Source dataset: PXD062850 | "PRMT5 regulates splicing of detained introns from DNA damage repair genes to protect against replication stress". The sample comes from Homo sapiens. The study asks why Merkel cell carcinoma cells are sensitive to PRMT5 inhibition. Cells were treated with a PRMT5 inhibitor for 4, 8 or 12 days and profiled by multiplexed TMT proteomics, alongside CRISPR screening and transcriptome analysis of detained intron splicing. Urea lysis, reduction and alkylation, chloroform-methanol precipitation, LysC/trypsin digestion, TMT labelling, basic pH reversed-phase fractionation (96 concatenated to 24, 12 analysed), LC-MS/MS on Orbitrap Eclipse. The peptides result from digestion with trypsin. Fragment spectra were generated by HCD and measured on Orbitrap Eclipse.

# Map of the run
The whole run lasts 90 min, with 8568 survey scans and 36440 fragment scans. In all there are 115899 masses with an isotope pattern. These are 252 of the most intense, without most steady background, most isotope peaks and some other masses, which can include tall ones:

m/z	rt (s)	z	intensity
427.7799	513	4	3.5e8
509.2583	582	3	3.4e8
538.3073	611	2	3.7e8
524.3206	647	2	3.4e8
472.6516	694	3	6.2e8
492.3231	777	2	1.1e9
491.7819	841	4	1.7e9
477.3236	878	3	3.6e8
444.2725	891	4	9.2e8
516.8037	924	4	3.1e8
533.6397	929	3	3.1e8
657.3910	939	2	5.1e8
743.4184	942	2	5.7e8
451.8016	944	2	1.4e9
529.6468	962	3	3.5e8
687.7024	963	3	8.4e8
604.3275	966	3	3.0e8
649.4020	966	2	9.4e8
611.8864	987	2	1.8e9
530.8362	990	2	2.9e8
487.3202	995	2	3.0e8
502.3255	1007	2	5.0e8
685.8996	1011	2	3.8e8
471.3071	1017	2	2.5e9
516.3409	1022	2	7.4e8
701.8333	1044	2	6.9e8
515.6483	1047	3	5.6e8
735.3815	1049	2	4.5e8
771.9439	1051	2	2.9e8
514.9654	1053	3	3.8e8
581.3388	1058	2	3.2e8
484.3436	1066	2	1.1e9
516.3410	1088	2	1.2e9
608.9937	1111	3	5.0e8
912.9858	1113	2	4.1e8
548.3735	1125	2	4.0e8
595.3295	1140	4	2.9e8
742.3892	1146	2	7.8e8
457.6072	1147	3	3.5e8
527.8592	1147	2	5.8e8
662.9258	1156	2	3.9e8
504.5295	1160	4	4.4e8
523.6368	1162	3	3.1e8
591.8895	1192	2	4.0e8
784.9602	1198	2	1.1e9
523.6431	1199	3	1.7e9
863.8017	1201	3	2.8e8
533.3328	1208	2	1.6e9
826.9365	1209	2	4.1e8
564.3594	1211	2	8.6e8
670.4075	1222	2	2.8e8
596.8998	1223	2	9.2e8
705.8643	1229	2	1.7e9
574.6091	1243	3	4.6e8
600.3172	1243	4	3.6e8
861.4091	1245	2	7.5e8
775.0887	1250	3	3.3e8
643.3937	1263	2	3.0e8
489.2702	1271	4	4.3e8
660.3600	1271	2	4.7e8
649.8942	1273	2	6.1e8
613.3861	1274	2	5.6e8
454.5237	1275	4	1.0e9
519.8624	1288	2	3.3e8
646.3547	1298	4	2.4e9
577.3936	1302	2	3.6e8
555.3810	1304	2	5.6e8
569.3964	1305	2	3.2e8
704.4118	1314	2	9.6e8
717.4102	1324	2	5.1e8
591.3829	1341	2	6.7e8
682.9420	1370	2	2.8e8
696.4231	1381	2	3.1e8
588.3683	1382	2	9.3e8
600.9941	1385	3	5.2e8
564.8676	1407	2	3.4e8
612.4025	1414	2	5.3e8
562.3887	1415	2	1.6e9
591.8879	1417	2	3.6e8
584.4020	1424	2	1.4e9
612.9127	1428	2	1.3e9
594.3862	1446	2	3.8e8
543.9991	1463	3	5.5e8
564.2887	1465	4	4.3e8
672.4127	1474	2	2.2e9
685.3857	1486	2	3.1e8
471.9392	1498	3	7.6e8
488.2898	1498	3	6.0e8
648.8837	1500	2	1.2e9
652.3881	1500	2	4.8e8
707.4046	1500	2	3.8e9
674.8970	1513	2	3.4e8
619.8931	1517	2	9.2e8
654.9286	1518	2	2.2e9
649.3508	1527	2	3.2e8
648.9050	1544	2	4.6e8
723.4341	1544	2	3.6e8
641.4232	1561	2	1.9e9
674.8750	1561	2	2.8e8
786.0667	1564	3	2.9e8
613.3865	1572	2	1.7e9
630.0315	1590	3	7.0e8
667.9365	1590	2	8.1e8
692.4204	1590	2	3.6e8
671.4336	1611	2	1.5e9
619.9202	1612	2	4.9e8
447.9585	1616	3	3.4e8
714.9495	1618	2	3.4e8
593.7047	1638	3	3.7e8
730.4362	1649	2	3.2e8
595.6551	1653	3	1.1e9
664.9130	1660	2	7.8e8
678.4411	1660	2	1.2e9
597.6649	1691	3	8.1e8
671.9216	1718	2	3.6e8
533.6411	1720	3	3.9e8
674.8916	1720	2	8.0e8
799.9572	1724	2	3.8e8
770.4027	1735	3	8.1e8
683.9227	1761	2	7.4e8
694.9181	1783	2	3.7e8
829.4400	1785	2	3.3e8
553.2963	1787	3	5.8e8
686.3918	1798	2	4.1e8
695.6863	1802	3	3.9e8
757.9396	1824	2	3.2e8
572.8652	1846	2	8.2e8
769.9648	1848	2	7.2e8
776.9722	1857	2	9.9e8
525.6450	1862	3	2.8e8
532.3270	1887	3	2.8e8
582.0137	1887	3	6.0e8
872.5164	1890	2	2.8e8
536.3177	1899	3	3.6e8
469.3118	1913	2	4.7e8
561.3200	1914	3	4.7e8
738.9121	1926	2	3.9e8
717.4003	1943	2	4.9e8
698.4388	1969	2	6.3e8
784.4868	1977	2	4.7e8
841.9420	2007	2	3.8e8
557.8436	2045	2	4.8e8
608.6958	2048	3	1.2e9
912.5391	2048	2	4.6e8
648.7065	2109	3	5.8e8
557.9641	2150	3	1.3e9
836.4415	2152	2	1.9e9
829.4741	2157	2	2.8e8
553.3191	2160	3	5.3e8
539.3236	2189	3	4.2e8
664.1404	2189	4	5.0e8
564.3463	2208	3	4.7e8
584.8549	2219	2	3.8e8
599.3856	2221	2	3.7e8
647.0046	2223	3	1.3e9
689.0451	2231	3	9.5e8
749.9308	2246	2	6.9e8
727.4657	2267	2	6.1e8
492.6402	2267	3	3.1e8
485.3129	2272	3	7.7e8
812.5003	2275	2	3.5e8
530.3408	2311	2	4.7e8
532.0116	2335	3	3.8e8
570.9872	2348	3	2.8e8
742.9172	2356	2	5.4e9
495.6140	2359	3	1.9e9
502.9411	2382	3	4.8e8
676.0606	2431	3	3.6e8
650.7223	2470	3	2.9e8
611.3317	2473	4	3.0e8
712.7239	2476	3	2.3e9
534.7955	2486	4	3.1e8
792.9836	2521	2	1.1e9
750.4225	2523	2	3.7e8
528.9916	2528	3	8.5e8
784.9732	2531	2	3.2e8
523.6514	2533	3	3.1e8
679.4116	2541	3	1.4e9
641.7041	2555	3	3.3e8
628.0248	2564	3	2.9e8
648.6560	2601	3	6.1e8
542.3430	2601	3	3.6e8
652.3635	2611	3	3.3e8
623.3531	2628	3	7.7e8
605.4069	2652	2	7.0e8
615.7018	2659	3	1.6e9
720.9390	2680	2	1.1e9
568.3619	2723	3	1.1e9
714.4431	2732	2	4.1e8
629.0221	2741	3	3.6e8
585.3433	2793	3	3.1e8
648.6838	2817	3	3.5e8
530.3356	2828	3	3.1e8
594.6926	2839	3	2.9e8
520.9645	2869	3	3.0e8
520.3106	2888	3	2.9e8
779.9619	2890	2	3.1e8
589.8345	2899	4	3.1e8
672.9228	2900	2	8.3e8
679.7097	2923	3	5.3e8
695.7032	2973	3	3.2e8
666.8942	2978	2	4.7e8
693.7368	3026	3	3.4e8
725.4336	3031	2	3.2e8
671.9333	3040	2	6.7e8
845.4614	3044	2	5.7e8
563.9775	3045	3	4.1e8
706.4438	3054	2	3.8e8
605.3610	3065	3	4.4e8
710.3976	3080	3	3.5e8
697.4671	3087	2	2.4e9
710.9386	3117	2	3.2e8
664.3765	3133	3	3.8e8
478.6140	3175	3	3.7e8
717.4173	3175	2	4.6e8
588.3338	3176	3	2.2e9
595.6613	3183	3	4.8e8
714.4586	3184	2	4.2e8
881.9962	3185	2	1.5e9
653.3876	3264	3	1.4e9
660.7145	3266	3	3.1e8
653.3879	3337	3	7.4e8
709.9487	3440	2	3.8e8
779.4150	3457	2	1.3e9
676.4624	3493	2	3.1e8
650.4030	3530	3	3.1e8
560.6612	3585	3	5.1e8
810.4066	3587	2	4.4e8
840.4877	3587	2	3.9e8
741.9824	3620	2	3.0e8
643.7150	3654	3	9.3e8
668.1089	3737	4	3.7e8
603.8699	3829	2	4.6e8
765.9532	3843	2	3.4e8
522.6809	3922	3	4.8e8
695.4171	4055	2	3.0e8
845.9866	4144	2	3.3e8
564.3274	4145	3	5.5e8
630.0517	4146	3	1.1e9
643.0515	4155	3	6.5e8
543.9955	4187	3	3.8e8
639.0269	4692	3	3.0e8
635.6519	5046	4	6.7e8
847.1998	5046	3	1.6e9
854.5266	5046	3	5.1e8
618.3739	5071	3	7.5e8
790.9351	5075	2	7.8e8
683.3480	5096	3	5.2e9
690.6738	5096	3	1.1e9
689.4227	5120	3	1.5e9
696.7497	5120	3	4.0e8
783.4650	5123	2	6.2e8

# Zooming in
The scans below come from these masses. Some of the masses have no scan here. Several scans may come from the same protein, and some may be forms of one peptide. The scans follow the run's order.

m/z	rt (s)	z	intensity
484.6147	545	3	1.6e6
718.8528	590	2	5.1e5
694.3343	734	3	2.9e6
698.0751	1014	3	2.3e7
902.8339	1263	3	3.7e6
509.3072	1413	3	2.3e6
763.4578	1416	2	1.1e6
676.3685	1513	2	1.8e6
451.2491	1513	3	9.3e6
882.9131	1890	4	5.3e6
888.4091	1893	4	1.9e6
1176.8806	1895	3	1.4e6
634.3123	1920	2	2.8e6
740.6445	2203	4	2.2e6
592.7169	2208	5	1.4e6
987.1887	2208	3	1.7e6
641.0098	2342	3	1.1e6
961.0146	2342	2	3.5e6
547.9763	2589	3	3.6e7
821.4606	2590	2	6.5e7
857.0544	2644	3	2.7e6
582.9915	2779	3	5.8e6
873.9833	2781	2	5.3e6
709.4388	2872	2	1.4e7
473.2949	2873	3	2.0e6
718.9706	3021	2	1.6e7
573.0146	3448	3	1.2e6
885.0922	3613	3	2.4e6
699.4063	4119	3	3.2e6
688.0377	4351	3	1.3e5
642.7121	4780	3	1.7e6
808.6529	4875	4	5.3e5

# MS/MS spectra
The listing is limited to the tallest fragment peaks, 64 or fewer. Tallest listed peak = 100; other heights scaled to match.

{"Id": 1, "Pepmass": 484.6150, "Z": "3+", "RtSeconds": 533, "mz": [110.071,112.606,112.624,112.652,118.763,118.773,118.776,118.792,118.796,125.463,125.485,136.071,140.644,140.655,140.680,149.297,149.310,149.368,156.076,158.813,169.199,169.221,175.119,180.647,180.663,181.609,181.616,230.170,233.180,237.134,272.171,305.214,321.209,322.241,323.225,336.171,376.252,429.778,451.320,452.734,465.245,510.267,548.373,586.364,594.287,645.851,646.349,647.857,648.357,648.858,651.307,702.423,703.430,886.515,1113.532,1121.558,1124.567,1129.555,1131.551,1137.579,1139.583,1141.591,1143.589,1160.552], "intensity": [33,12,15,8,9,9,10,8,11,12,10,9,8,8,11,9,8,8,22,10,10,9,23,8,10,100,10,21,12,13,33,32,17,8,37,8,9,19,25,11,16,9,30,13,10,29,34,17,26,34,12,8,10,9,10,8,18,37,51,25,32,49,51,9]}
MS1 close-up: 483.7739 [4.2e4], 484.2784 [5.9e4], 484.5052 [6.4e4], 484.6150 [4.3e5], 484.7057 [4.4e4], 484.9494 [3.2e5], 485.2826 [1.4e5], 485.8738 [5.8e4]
Peak assignments: whole tag (305.214) | y2 (548.373) | y1 (451.320) | y5^2+ (429.778) | b1 (465.245) | b3 (651.307) | b5^2+ (452.734) | b2 (594.287)
Matches:
- [+304.2071]-C[+57.0215]EGPRPK[+304.2071] (confidence 0.90)
Protein: YLP motif-containing protein 1 (YLPM1, P49750)

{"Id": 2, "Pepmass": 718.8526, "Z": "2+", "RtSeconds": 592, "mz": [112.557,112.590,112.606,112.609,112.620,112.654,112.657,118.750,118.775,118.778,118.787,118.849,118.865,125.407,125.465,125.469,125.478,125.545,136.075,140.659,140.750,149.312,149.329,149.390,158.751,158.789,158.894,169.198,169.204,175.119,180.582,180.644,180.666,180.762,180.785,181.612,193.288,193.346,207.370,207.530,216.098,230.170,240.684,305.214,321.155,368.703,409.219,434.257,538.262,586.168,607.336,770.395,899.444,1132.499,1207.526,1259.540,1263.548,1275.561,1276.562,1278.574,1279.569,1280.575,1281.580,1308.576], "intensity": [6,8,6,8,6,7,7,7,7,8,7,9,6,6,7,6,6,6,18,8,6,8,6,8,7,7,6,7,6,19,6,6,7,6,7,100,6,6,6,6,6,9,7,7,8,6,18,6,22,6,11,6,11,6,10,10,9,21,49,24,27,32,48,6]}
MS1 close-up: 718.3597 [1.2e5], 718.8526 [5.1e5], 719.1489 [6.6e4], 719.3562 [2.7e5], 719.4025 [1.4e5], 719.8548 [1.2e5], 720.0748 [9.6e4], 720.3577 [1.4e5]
Peak assignments: y4 (538.262) | y1 (175.119) | imm(Y) (136.075) | y3 (409.219) | b3 (607.336) | b5 (899.444) | y2-NH3 (321.155) | whole tag (305.214) | b4 (770.395)
Matches:
- [+304.2071]-SSQYEEAYR (confidence 0.99)
Protein: Folliculin (FLCN, Q8NFG4)

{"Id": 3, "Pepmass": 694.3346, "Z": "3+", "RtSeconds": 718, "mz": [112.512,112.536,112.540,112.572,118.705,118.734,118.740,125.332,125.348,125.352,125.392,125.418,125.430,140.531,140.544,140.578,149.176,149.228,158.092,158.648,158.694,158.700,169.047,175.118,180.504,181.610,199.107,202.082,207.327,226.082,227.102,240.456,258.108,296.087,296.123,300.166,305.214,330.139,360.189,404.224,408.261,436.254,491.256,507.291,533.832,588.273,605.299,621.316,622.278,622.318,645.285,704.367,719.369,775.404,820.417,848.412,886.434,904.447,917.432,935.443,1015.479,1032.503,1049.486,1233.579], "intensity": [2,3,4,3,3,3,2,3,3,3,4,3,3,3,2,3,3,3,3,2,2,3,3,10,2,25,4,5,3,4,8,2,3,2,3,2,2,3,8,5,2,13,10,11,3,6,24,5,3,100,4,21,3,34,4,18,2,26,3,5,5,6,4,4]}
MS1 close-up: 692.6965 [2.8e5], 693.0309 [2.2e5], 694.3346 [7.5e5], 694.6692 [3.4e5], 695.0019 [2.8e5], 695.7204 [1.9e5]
Peak assignments: b3 (622.318) | y8 (775.404) | y9 (904.447) | y6 (605.299) | y7 (704.367) | b5 (848.412) | b1 (436.254) | b2 (507.291) | y5 (491.256) | y1 (175.118) | internal PE (227.102) | y6-NH3 (588.273) | y10 (1032.503) | b6 (935.443) | y10-NH3 (1015.479) | internal SN (202.082) | y4 (404.224) | b7 (1049.486) | a5 (820.417) | y12 (1233.579) | internal PE-CO (199.107) | b6-H2O (917.432) | b4 (719.369) | internal QE (258.108) | y1-NH3 (158.092) | internal SNQ (330.139) | a1 (408.261) | y3-NH3 (300.166) | y9-H2O (886.434) | whole tag (305.214)
Matches:
- [+304.2071]-MADPESNQEAVNSSAAR (confidence 0.99)
Protein: E3 ubiquitin-protein ligase TRIP12 (TRIP12, Q14669)

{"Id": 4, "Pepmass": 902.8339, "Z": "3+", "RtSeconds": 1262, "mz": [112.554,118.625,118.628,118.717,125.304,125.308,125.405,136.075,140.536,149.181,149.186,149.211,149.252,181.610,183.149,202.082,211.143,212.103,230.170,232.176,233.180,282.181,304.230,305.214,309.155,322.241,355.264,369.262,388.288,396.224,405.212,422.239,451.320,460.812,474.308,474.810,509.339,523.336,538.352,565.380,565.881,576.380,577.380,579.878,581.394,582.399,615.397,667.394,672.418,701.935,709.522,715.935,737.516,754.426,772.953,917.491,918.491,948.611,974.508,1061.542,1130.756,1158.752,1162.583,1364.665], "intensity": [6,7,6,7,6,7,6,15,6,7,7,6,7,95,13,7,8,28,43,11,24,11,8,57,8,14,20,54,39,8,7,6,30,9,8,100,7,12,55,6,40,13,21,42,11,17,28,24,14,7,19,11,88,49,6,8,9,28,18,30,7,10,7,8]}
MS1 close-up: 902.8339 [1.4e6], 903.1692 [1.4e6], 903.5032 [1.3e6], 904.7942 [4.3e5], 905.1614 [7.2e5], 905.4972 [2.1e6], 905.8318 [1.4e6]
Peak assignments: b3^2+ (474.810) | b1 (737.516) | whole tag (305.214) | y2 (538.352) | b1^2+ (369.262) | y4 (754.426) | b5^2+ (579.878) | y1 (451.320) | y7 (1061.542) | b6^2+ (615.397) | internal PN (212.103) | b3 (948.611) | y3 (667.394) | a1 (709.522) | y6 (974.508) | imm(Y) (136.075) | b7^2+ (672.418) | internal PL-CO (183.149) | b4^2+ (523.336) | b8^2+ (715.935) | internal PLA (282.181) | b5 (1158.752) | y5 isotope (918.491) | internal PL (211.143) | internal PNP (309.155) | y5 (917.491) | internal NPLA (396.224) | y8 (1162.583) | internal NS (202.082) | a5 (1130.756) | b9^2+ (772.953) | internal PNPL (422.239)
Matches:
- [+304.2071]-K[+304.2071]PNPLANSNTSGYSESK[+304.2071] (confidence 0.99)
Protein: E3 ubiquitin-protein ligase TRIP12 (TRIP12, Q14669)

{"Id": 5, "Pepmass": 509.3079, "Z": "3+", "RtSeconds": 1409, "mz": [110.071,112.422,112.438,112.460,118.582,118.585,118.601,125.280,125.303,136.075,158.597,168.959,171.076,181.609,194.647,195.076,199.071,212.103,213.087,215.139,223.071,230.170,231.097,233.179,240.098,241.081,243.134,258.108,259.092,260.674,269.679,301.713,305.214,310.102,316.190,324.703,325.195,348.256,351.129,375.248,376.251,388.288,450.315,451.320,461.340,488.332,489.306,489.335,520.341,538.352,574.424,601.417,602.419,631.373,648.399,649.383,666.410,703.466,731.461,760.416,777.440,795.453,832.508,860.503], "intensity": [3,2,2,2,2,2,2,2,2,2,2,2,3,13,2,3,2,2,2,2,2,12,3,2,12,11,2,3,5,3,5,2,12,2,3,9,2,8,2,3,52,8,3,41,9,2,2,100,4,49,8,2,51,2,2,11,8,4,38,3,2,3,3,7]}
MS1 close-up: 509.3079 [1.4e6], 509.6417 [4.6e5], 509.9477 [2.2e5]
Peak assignments: b2 (489.335) | b1 (376.251) | b3 (602.419) | y2 (538.352) | y1 (451.320) | b4 (731.461) | whole tag (305.214) | internal EQ-H2O (240.098) | y3-NH3 (649.383) | internal EE-H2O (241.081) | y3-H2O^2+ (324.703) | a2 (461.340) | y3 (666.410) | a1 (348.256) | a3 (574.424) | b5 (860.503) | y2^2+ (269.679) | internal EE (259.092) | a4 (703.466) | y2-H2O (520.341) | a5 (832.508) | y2-H2O^2+ (260.674) | internal EE-CO (231.097) | y4 (795.453) | internal EQ (258.108) | y3-NH3^2+ (325.195) | y4-H2O (777.440) | internal LE-CO (215.139) | internal LE (243.134) | y3-H2O (648.399)
Matches:
- [+304.2071]-ALLEEQSK[+304.2071] (confidence 0.99)
Protein: Alpha-actinin-4 (ACTN4, O43707)

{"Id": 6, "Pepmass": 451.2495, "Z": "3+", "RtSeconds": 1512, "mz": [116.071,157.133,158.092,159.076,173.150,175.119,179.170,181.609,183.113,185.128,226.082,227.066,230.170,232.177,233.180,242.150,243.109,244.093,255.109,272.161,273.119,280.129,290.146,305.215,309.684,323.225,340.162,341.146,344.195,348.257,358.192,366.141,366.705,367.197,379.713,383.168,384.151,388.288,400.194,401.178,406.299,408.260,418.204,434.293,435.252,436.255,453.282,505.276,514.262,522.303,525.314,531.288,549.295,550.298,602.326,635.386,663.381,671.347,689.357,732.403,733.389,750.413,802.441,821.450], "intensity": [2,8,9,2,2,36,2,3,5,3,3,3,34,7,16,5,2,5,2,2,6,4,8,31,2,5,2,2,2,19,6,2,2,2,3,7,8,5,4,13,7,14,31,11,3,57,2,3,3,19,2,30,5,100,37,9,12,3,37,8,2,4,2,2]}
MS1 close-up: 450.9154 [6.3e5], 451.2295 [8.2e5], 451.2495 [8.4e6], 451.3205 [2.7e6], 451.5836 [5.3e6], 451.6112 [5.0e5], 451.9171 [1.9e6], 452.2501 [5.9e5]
Peak assignments: b2 (550.298) | b1 (436.255) | y5 (602.326) | y6 (689.357) | y1 (175.119) | y3 (418.204) | whole tag (305.215) | y4 (531.288) | a2 (522.303) | a1 (408.260) | y3-NH3 (401.178) | b3 (663.381) | y1-NH3 (158.092) | a3 (635.386) | b4-H2O (732.403) | y2 (290.146) | internal AI-CO (157.133) | y2-NH3 (273.119) | internal IQ (242.150) | internal QD (244.093) | b4 (750.413) | y3-H2O (400.194) | y6-H2O (671.347) | internal AI (185.128) | y4-NH3 (514.262) | internal SA (159.076) | b4-NH3 (733.389) | internal LSA (272.161) | b5 (821.450) | y7 (802.441)
Matches:
- [+304.2071]-MNLSAIQDR (confidence 0.99)
Protein: ADP-ribosylation factor-like protein 8A (ARL8A, Q96BM9) (or a close relative)

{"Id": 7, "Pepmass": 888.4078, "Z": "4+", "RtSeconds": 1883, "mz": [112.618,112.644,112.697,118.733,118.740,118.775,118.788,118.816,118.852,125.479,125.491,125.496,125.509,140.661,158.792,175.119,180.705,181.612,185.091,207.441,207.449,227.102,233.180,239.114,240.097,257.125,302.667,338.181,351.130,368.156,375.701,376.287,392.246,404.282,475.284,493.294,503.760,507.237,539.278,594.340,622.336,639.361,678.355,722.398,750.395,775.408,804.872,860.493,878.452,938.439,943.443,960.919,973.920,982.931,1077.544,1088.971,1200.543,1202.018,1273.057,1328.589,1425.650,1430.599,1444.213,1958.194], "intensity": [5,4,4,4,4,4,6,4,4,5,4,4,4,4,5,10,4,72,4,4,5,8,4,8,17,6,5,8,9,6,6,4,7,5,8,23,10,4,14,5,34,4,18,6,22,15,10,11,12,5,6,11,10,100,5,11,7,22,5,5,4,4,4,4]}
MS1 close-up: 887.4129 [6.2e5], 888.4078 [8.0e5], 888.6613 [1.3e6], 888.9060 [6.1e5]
Peak assignments: b3 (622.336) | b2 (493.294) | b4 (750.395) | y19^2+ (1202.018) | b5 (878.452) | y17^2+ (1088.971) | y1 (175.119) | y2 (338.181) | b2-H2O (475.284) | b1 (392.246) | y8 (1200.543) | a4 (722.398) | y6 (943.443) | a3 (594.340) | y21^2+ (1273.057) | y9 (1328.589) | b7 (1077.544) | y10 (1425.650) | y3-NH3 (507.237)
Matches:
- [+304.2071]-STEQQQAAPEPDPSTMTPQEQQQYWYR, carrying a sodium ion in place of a proton (+21.982 Da) at an undetermined site (confidence 0.90)
Protein: YLP motif-containing protein 1 (YLPM1, P49750)

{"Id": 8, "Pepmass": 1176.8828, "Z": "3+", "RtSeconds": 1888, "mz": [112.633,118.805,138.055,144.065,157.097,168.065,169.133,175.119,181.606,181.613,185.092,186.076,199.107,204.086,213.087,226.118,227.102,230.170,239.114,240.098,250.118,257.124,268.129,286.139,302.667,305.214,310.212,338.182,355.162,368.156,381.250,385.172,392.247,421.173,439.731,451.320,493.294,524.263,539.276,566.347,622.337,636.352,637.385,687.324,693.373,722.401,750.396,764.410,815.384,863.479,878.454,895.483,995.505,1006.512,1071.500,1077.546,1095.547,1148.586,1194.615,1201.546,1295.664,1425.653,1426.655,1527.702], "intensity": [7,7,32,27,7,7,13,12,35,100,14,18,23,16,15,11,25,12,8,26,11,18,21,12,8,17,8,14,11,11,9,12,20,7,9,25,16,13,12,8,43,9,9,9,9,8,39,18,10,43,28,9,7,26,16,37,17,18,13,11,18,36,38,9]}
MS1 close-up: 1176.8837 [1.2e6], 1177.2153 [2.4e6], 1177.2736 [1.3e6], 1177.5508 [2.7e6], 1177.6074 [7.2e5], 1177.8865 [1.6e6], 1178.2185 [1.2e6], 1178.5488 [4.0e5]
Against scan 7, this peptide measures about 21.98 Da lighter. Shared peaks include that scan's b2, b3, b4, b5, b7, y1, y2 and y10.
Peak assignments: b3 (622.337) | b4 (750.396) | y10 isotope (1426.655) | b7 (1077.546) | y10 (1425.653) | b5 (878.454) | b6 (1006.512) | internal PST-H2O (268.129) | b1 (392.247) | b8 (1148.586) | whole tag (305.214) | b2 (493.294) | y7 (1071.500) | y2 (338.182) | y3 (524.263) | internal PST (286.139) | y1 (175.119) | internal PQE (355.162) | y5 (815.384) | y4 (687.324) | a4 (722.401) | internal STMT (421.173)
Matches:
- [+304.2071]-STEQQQAAPEPDPSTMTPQEQQQYWYR (confidence 0.99)
Protein: YLP motif-containing protein 1 (YLPM1, P49750)

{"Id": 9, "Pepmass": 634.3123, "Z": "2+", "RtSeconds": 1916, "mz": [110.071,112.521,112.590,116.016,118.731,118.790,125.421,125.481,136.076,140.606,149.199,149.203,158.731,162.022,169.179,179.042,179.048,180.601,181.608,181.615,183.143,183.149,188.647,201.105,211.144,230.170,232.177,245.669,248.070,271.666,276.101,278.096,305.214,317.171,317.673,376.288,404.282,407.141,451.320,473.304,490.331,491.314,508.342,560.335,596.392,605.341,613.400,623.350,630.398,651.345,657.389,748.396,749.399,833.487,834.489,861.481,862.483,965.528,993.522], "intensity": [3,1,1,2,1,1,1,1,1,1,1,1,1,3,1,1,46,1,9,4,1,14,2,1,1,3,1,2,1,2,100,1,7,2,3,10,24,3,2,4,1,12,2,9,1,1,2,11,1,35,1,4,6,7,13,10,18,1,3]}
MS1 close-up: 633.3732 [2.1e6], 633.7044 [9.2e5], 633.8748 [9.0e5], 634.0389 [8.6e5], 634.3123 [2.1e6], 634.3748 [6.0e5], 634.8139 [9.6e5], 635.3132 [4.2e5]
Peak assignments: y2 (276.101) | y1 (179.048) | b3 (651.345) | b1 (404.282) | internal PI-CO (183.149) | b2 (491.314) | a3 (623.350) | b5 (861.481) | a1 (376.288) | whole tag (305.214) | a5 (833.487) | b4 (748.396) | b2-H2O (473.304) | y3 (407.141) | internal PI (211.144) | internal SC[+57.0215] (248.070)
Matches:
- [+304.2071]-VSC[+57.0215]PIMPC[+57.0215] (confidence 0.99)
Protein: Thrombospondin-1 (THBS1, P07996)

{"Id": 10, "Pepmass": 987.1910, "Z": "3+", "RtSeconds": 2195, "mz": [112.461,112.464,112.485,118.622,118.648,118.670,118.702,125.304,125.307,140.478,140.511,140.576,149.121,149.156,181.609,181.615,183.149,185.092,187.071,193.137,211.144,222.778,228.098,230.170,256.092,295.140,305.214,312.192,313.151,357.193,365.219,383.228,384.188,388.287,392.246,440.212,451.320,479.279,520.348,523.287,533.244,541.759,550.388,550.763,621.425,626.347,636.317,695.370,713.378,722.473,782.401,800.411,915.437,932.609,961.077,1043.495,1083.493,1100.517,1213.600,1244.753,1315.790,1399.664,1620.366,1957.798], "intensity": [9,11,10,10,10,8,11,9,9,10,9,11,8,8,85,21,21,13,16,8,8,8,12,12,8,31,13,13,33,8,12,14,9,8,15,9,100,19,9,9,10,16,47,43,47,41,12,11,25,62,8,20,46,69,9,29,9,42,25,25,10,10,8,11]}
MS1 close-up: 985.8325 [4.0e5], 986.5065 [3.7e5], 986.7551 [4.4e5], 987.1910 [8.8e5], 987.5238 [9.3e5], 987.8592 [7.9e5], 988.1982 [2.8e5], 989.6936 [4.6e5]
Peak assignments: y1 (451.320) | y6 (932.609) | y4 (722.473) | y3 (621.425) | y2 (550.388) | b6 (915.437) | b8 (1100.517) | b3 (626.347) | internal PSQ (313.151) | internal PSQ-H2O (295.140) | b7 (1043.495) | b4 (713.378) | b9 (1213.600) | y9 (1244.753) | internal PI-CO (183.149) | b5 (800.411) | b2 (479.279) | internal GE (187.071) | b1 (392.246) | internal PITA (383.228) | internal PS (185.092) | internal PIT (312.192) | whole tag (305.214) | b4-H2O (695.370) | b11 (1399.664) | y10 (1315.790) | internal APSQ (384.188) | b8-NH3 (1083.493) | internal PSQPI (523.287) | internal PI (211.144) | b5-H2O (782.401)
Matches:
- [+304.2071]-SSFSSDQGLGESSAAPSQPITAVK[+304.2071] (confidence 0.99)
Protein: YLP motif-containing protein 1 (YLPM1, P49750)

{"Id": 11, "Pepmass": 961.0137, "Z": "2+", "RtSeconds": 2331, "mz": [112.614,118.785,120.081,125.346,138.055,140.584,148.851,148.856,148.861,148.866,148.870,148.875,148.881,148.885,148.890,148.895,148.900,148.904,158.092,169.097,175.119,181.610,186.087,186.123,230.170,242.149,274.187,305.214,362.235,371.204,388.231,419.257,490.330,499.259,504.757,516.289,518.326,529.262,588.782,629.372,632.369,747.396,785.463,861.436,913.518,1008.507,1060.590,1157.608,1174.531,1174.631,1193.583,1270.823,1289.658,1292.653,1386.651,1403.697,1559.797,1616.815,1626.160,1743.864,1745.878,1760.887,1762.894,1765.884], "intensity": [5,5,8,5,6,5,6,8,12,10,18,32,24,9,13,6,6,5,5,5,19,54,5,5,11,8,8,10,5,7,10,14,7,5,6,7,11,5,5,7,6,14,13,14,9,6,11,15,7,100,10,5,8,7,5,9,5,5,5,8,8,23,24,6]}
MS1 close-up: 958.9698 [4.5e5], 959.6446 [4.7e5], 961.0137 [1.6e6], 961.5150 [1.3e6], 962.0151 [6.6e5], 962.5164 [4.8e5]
Peak assignments: y10 (1174.631) | y1 (175.119) | y10-NH3 (1157.608) | b2 (419.257) | b6 (861.436) | b5 (747.396) | y7 (785.463) | b3 (518.326) | y9 (1060.590) | y3 (388.231) | b9 (1193.583) | whole tag (305.214) | y12 (1403.697) | y8 (913.518) | imm(F) (120.081) | internal LQ (242.149) | y2 (274.187) | y11 (1289.658) | b10 (1292.653) | y5 (629.372) | a3 (490.330) | y4 (516.289) | y3-NH3 (371.204) | b7 (1008.507) | b4 (632.369) | y1-NH3 (158.092) | y4-NH3 (499.259) | b1 (362.235) | internal QG (186.087) | y14 (1559.797)
Matches:
- [+304.2071]-GGVNDNFQGVLQNVR (confidence 0.99)
Protein: Thrombospondin-1 (THBS1, P07996)

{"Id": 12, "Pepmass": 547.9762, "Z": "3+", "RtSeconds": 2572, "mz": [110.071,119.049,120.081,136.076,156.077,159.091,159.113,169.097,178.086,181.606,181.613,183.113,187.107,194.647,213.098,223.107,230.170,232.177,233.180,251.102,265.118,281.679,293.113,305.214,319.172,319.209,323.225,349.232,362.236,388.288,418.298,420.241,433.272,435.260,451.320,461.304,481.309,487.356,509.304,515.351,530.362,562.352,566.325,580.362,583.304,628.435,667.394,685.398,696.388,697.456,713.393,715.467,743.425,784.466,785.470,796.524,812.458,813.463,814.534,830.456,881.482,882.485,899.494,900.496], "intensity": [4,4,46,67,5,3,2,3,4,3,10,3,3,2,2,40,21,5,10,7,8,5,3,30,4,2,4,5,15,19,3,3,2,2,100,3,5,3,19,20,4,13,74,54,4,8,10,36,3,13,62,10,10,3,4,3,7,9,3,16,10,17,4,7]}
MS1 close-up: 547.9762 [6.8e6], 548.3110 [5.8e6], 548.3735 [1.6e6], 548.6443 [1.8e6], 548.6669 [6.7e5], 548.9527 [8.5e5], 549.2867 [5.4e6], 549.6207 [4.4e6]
Peak assignments: y1 (451.320) | b3 (566.325) | imm(Y) (136.076) | b4 (713.393) | y2 (580.362) | imm(F) (120.081) | internal SY-CO (223.107) | a4 (685.398) | whole tag (305.214) | b2 (509.304) | y4 (830.456) | b1 (362.236) | y2-H2O (562.352) | y3 (743.425) | b6-H2O (881.482) | internal YE-CO (265.118) | b5 (812.458) | internal SY (251.102) | y2-H2O^2+ (281.679) | a2 (481.309) | b6 (899.494) | internal VS-H2O (169.097) | a5 (784.466) | internal YE (293.113) | internal VS (187.107) | internal VS-CO (159.113)
Matches:
- [+304.2071]-GFGFVSYEK[+304.2071] (confidence 0.99)
Protein: Polyadenylate-binding protein 4 (PABPC4, Q13310)

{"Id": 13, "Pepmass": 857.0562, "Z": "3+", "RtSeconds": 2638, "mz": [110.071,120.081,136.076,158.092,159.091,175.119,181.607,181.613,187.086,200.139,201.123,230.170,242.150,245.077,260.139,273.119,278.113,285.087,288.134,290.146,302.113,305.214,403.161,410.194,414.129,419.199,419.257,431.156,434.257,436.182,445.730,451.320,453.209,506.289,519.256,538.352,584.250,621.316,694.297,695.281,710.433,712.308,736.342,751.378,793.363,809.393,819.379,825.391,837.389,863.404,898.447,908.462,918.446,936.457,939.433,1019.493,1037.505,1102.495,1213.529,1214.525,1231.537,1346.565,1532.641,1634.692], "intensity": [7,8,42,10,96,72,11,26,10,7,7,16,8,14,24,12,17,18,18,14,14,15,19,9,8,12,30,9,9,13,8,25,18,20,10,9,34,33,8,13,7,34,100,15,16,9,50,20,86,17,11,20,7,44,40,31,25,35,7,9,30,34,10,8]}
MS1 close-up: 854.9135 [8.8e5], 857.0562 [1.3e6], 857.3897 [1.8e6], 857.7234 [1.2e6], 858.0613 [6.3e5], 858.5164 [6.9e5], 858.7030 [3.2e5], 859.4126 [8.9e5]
Peak assignments: b4 (736.342) | imm(W) (159.091) | b5 (837.389) | y1 (175.119) | b5-H2O (819.379) | b6 (936.457) | imm(Y) (136.076) | y7 (939.433) | y8 (1102.495) | y5 (712.308) | y10 (1346.565) | y4 (584.250) | b3 (621.316) | b7-H2O (1019.493) | y9 (1231.537) | b1 (419.257) | b7 (1037.505) | internal TW-CO (260.139) | y6 (825.391) | b2 (506.289) | a6 (908.462) | internal TWD (403.161) | internal TW (288.134) | y3 (453.209) | internal YN (278.113) | whole tag (305.214) | internal DE (245.077) | y2 (290.146) | internal WD (302.113) | y5-NH3 (695.281) | y3-NH3 (436.182) | y2-NH3 (273.119) | y1-NH3 (158.092) | y11 (1532.641) | internal YNIQ (519.256) | a5 (809.393) | y9-H2O isotope (1214.525) | internal WDE (431.156) | y5-H2O (694.297) | internal IQ (242.150) | b6-H2O (918.446) | y9-H2O (1213.529) | internal TV (201.123)
Matches:
- [+304.2071]-NSDDTVTWDEYNIQMYDR (confidence 0.99)
Protein: Reticulocalbin-2 (RCN2, Q14257)

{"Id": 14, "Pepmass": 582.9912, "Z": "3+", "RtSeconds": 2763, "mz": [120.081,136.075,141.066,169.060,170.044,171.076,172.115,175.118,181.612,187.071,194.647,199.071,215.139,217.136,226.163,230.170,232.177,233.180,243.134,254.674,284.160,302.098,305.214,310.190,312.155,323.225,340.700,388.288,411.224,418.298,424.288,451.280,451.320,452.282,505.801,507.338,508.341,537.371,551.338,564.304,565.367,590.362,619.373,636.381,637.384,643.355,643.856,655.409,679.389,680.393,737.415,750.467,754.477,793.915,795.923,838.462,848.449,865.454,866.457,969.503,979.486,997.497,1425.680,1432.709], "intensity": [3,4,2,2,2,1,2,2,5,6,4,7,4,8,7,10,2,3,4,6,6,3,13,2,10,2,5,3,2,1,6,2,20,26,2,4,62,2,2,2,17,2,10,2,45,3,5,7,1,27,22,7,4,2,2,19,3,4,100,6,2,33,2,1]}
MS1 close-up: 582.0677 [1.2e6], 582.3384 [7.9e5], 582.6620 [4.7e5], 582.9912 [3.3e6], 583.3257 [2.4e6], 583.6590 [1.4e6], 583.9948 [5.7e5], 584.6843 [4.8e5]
Peak assignments: b5 (866.457) | y2 (508.341) | y3 (637.384) | b6 (997.497) | b3 (680.393) | b1 (452.282) | b4 (737.415) | y1 (451.320) | a5 (838.462) | b2 (565.367) | whole tag (305.214) | y3-H2O (619.373) | y4 (750.467) | y1^2+ (226.163) | a6 (969.503) | internal GE (187.071) | a1 (424.288) | y2^2+ (254.674) | internal IE-CO (215.139) | internal IE (243.134) | imm(F) (120.081) | internal DGE (302.098) | b5-H2O (848.449) | b6-H2O (979.486) | a2 (537.371) | internal GE-H2O (169.060) | y3-H2O^2+ (310.190)
Matches:
- [+304.2071]-FIDGEMIEGK[+304.2071] (confidence 0.99)
Protein: Histone-lysine N-methyltransferase SETD7 (SETD7, Q8WTS6)

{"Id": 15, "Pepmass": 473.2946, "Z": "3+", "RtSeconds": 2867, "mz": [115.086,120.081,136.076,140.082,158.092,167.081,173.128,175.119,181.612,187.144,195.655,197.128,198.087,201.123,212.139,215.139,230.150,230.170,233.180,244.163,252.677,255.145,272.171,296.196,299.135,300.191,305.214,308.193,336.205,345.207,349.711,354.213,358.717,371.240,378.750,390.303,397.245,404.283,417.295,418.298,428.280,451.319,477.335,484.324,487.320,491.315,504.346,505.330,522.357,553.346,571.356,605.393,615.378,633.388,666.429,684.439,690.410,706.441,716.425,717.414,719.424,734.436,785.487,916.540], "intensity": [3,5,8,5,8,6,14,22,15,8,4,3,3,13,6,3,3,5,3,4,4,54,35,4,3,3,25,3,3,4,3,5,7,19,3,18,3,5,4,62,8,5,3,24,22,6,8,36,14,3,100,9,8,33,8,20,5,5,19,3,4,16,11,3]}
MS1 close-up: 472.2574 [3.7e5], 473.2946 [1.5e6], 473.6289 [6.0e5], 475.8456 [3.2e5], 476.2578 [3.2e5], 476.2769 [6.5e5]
Peak assignments: y5 (571.356) | b1 (418.298) | y2-NH3 (255.145) | b2 (505.330) | y2 (272.171) | b3 (633.388) | whole tag (305.214) | y4 (484.324) | b2-H2O (487.320) | y1 (175.119) | y6 (684.439) | b4-H2O (716.425) | y3 (371.240) | a1 (390.303) | b4 (734.436) | internal LS-CO (173.128) | internal LS (201.123) | y7 (785.487) | a3 (605.393) | b3-H2O (615.378) | y6-H2O (666.429) | internal TL-CO (187.144) | y1-NH3 (158.092) | y3-NH3 (354.213) | a4 (706.441) | b6-H2O (916.540) | a2 (477.335) | y5-H2O (553.346) | internal TL (215.139) | internal SLV (300.191) | internal SLVP (397.245) | internal VP (197.128) | b4-NH3 (717.414)
Matches:
- [+304.2071]-LSQTLSLVPR (confidence 0.99)
Protein: Galactosylgalactosylxylosylprotein 3-beta-glucuronosyltransferase 3 (B3GAT3, O94766)

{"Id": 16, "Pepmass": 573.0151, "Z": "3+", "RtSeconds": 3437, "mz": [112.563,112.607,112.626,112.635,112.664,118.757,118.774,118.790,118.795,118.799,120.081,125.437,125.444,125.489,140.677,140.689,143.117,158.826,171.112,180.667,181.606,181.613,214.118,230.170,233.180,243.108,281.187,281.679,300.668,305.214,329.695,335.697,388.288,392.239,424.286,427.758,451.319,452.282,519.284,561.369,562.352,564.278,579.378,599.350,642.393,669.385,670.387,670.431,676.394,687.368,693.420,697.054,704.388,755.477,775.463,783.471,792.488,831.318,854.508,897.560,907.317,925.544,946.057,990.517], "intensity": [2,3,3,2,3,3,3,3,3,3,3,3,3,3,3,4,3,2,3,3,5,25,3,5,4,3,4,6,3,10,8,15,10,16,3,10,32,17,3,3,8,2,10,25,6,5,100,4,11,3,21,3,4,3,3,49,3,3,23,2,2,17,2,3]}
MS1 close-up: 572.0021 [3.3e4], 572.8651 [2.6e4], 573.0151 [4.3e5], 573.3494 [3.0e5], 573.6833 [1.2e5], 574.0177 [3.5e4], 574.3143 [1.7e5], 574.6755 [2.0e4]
Peak assignments: b3 (670.387) | b4 (783.471) | y1 (451.319) | b2 (599.350) | b5 (854.508) | y3 (693.420) | b1 (452.282) | b6 (925.544) | y3-NH3 (676.394) | whole tag (305.214) | y2 (579.378) | y2-NH3 (562.352) | a3 (642.393) | y2-NH3^2+ (281.679) | y4 (792.488) | y4-NH3 (775.463) | internal AV (171.112) | internal NQ (243.108) | internal AV-CO (143.117) | y2-H2O (561.369) | internal VN (214.118) | a1 (424.286) | a4 (755.477) | imm(F) (120.081)
Matches:
- [+304.2071]-FFALAAVNQK[+304.2071] (confidence 0.99)
Protein: Protein timeless homolog (TIMELESS, Q9UNS1)

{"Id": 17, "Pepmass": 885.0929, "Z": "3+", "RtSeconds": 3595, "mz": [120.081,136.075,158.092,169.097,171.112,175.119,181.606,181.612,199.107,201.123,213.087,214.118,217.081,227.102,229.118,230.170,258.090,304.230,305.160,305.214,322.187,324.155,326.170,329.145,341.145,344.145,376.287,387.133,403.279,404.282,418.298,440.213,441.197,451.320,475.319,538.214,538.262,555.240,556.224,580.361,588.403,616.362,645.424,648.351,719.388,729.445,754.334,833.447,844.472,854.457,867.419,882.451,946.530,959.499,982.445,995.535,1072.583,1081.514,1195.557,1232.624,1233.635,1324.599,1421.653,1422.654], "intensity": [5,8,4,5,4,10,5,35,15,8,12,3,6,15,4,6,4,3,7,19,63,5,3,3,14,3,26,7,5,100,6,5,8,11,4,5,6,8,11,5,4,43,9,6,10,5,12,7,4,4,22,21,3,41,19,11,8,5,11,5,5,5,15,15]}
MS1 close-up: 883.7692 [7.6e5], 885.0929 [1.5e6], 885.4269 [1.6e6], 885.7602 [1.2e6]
Peak assignments: b1 (404.282) | y2 (322.187) | b3 (616.362) | b6 (959.499) | a1 (376.287) | y7 (867.419) | whole tag (305.214) | y8 (982.445) | internal PE-CO (199.107) | y12 isotope (1422.654) | y12 (1421.653) | internal PE (227.102) | internal PEN (341.145) | internal PD (213.087) | y6 (754.334) | internal PDIDD (556.224) | y10 (1195.557) | y1 (175.119) | internal PDID (441.197) | internal IS (201.123) | internal PENVD (555.240) | b7 (1072.583) | y2-NH3 (305.160) | internal C[+57.0215]PE (387.133) | y4 (538.262) | internal SE (217.081) | b4 (729.445) | y9 (1081.514) | internal PENV (440.213) | imm(F) (120.081) | y11 (1324.599) | b8 isotope (1233.635) | b8 (1232.624) | y1-NH3 (158.092) | b5 (844.472) | internal C[+57.0215]P (258.090) | internal DI (229.118) | internal NV (214.118) | internal PDI (326.170) | internal DID (344.145) | internal NVD (329.145)
Matches:
- [+304.2071]-VPDIDDIC[+57.0215]PENVDISETDFR (confidence 0.99)
Protein: Thrombospondin-1 (THBS1, P07996)

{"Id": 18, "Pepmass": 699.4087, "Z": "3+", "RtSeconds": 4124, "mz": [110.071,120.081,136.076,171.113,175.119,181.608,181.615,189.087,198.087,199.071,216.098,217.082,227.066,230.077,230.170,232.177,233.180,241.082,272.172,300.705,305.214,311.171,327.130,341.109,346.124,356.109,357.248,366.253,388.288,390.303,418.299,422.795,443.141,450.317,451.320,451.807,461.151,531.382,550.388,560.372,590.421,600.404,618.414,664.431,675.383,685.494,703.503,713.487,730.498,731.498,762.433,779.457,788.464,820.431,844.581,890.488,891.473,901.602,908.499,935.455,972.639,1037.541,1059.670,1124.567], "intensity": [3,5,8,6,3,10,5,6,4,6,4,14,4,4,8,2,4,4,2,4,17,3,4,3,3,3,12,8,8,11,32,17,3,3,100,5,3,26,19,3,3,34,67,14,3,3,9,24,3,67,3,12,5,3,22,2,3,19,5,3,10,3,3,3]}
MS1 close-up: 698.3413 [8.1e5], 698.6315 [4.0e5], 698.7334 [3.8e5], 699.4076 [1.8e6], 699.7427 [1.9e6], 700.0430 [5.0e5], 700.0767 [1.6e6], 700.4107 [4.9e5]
Peak assignments: y1 (451.320) | b4 (731.498) | b3 (618.414) | b3-H2O (600.404) | b1 (418.299) | b2 (531.382) | b4-H2O (713.487) | b5 (844.581) | y2 (550.388) | b6 (901.602) | whole tag (305.214) | internal SE (217.082) | y3 (664.431) | y4 (779.457) | a1 (390.303) | b7 (972.639) | a4 (703.503) | internal SE-CO (189.087) | internal SE-H2O (199.071) | internal LG (171.113) | y5 (908.499) | internal DN (230.077) | internal GAS-H2O (198.087) | internal GAS (216.098) | internal SEE (346.124) | b8 (1059.670) | internal SEED (461.151) | y4-NH3 (762.433) | y7 (1124.567) | a3 (590.421) | y6 (1037.541) | y5-NH3 (891.473) | y5-H2O (890.488)
Matches:
- [+304.2071]-LLSILGASEEDNVK[+304.2071] (confidence 0.99)
Protein: Folliculin (FLCN, Q8NFG4)

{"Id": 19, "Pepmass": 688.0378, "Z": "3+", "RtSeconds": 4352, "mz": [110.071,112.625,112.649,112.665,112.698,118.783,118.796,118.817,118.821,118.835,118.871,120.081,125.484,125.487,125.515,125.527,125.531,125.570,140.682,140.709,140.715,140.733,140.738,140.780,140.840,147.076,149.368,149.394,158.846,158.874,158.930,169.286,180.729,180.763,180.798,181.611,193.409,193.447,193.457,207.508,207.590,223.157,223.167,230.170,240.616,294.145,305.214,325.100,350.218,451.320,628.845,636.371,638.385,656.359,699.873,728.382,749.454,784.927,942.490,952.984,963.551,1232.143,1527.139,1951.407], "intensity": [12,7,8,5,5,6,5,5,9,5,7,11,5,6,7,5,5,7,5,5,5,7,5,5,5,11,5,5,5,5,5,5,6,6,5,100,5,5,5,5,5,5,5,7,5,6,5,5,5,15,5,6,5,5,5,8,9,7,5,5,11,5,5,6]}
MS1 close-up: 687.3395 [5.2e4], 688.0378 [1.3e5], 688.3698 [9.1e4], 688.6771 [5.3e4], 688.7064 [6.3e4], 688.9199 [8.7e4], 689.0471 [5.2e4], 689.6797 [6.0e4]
Peak assignments: imm(H) (110.071) | b6 (963.551) | y1 (147.076) | imm(F) (120.081) | b4 (749.454) | b11^2+ (728.382) | b12^2+ (784.927) | b3 (636.371) | y2 (294.145) | whole tag (305.214) | b9^2+ (656.359) | b10^2+ (699.873)
Matches:
- [+304.2071]-IMSLVDPNHSGLVTFQ (confidence 0.99)
Protein: Alpha-actinin-4 (ACTN4, O43707)

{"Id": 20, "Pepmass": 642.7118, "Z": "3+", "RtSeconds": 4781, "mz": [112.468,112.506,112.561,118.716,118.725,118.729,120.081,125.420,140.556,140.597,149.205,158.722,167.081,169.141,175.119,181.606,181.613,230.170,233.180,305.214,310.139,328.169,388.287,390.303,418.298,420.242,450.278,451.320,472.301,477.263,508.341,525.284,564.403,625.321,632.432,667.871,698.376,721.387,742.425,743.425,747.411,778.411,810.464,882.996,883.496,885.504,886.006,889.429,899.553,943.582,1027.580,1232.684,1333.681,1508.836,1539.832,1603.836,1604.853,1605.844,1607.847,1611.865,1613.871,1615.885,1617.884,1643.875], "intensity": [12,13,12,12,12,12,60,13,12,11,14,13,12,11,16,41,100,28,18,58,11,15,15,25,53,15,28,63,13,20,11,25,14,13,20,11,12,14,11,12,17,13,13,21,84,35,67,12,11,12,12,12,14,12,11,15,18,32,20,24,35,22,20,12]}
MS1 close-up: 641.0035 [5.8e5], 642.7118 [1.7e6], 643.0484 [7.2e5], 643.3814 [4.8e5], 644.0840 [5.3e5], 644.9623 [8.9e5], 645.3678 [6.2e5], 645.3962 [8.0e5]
Peak assignments: y1 (451.320) | imm(F) (120.081) | whole tag (305.214) | b1 (418.298) | y5^2+ (450.278) | a1 (390.303) | y2 (564.403) | b6 (1027.580) | y9^2+ (698.376) | y8 (1232.684) | y10 (1508.836) | y5 (899.553)
Matches:
- [+304.2071]-IIYFADAELLK[+304.2071] and a sodium ion in place of a proton (+21.982 Da), position not fixed by the fragments (confidence 0.90)
Protein: E3 ubiquitin-protein ligase TRIP12 (TRIP12, Q14669)

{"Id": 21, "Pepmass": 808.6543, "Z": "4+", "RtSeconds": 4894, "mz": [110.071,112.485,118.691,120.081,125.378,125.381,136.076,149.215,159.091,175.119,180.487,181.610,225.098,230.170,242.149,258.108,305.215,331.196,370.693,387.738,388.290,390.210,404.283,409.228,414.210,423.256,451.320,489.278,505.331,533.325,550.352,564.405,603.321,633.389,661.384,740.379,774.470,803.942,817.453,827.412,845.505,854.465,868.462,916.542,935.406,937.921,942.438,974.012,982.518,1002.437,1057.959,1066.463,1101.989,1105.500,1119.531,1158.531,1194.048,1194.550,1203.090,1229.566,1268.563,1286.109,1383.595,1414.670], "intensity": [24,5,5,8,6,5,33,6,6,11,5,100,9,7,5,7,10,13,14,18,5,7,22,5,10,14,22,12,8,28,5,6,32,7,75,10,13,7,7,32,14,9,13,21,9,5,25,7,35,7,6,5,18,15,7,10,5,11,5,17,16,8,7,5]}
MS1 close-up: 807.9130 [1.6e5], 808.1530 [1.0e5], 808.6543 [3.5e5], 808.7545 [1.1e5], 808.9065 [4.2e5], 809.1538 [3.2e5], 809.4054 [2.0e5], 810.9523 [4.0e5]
Peak assignments: b3 (661.384) | imm(Y) (136.076) | y5 (603.321) | y7 (827.412) | b2 (533.325) | y8 (942.438) | imm(H) (110.071) | b1 (404.283) | b6 (916.542) | y18^2+ (1101.989) | y21^2+ (1229.566) | y10 (1268.563) | y9 (1105.500) | b5 (845.505) | y6^2+ (370.693) | b4 (774.470) | y4 (489.278) | y20^2+ isotope (1194.550) | y1 (175.119) | y6 (740.379) | whole tag (305.215) | y19^2+ (1158.531) | y7^2+ (414.210) | internal SH (225.098) | y22^2+ (1286.109) | a2 (505.331) | y11 (1383.595) | y3 (390.210) | internal EQ (258.108) | y16^2+ (1002.437) | a3 (633.389) | y17-NH3^2+ (1057.959) | y24^2+ (1414.670) | y20^2+ (1194.048) | internal QI (242.149) | y17^2+ (1066.463)
Matches:
- [+304.2071]-VEQIAAIAQELNELDYYDSHNVNTR with a sodium ion in place of a proton (+21.982 Da) (unlocalised) (confidence 0.90)
Protein: Alpha-actinin-4 (ACTN4, O43707)

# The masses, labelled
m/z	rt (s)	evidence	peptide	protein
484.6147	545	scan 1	[+304.2071]-C[+57.0215]EGPRPK[+304.2071]	YLPM1
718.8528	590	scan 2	[+304.2071]-SSQYEEAYR	FLCN
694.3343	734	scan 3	[+304.2071]-MADPESNQEAVNSSAAR	TRIP12
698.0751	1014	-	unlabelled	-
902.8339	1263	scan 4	[+304.2071]-K[+304.2071]PNPLANSNTSGYSESK[+304.2071]	TRIP12
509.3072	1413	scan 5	[+304.2071]-ALLEEQSK[+304.2071]	ACTN4
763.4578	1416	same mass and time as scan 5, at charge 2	[+304.2071]-ALLEEQSK[+304.2071]	ACTN4
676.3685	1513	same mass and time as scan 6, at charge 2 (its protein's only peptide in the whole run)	[+304.2071]-MNLSAIQDR	ARL8A (or a close relative) (rests on one peptide)
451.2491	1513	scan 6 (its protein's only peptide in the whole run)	[+304.2071]-MNLSAIQDR	ARL8A (or a close relative) (rests on one peptide)
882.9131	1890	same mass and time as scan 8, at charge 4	[+304.2071]-STEQQQAAPEPDPSTMTPQEQQQYWYR	YLPM1
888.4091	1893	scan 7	[+304.2071]-STEQQQAAPEPDPSTMTPQEQQQYWYR with a sodium ion in place of a proton (+21.982 Da); the site is not settled	YLPM1
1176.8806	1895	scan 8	[+304.2071]-STEQQQAAPEPDPSTMTPQEQQQYWYR	YLPM1
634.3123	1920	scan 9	[+304.2071]-VSC[+57.0215]PIMPC[+57.0215]	THBS1
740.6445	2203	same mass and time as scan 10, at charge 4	[+304.2071]-SSFSSDQGLGESSAAPSQPITAVK[+304.2071]	YLPM1
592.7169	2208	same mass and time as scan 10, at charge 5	[+304.2071]-SSFSSDQGLGESSAAPSQPITAVK[+304.2071]	YLPM1
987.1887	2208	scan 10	[+304.2071]-SSFSSDQGLGESSAAPSQPITAVK[+304.2071]	YLPM1
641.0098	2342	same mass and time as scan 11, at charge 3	[+304.2071]-GGVNDNFQGVLQNVR	THBS1
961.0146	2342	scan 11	[+304.2071]-GGVNDNFQGVLQNVR	THBS1
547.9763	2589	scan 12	[+304.2071]-GFGFVSYEK[+304.2071]	PABPC4
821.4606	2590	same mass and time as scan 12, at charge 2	[+304.2071]-GFGFVSYEK[+304.2071]	PABPC4
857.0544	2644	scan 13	[+304.2071]-NSDDTVTWDEYNIQMYDR	RCN2
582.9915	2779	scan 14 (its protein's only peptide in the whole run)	[+304.2071]-FIDGEMIEGK[+304.2071]	SETD7 (rests on one peptide)
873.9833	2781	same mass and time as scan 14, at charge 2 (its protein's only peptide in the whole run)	[+304.2071]-FIDGEMIEGK[+304.2071]	SETD7 (rests on one peptide)
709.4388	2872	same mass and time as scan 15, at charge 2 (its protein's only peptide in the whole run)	[+304.2071]-LSQTLSLVPR	B3GAT3 (rests on one peptide)
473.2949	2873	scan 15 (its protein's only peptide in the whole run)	[+304.2071]-LSQTLSLVPR	B3GAT3 (rests on one peptide)
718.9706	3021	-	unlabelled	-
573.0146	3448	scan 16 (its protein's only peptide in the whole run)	[+304.2071]-FFALAAVNQK[+304.2071]	TIMELESS (rests on one peptide)
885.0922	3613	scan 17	[+304.2071]-VPDIDDIC[+57.0215]PENVDISETDFR	THBS1
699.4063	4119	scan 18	[+304.2071]-LLSILGASEEDNVK[+304.2071]	FLCN
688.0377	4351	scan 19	[+304.2071]-IMSLVDPNHSGLVTFQ	ACTN4
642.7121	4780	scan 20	[+304.2071]-IIYFADAELLK[+304.2071] plus a sodium ion in place of a proton (+21.982 Da), site not determined	TRIP12
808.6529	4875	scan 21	[+304.2071]-VEQIAAIAQELNELDYYDSHNVNTR + a sodium ion in place of a proton (+21.982 Da) (site open)	ACTN4

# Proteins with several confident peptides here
- Scans 1, 7, 8 and 10: 3 peptides of YLP motif-containing protein 1 (YLPM1, P49750). These scans cover residues 273-299, 712-735 and 775-781 of its 2146 residues.
- Scans 2 and 18: 2 peptides of Folliculin (FLCN, Q8NFG4). These scans cover residues 406-414 and 535-548 of its 579 residues.
- Scans 3, 4 and 20: 3 peptides of E3 ubiquitin-protein ligase TRIP12 (TRIP12, Q14669). These scans cover residues 356-372, 799-815 and 865-875 of its 1992 residues.
- Scans 5, 19 and 21: 3 peptides of Alpha-actinin-4 (ACTN4, O43707). These scans cover residues 470-494, 636-643 and 814-829 of its 911 residues.
- Scans 9, 11 and 17: 3 peptides of Thrombospondin-1 (THBS1, P07996). These scans cover residues 202-216, 351-358 and 939-958 of its 1170 residues.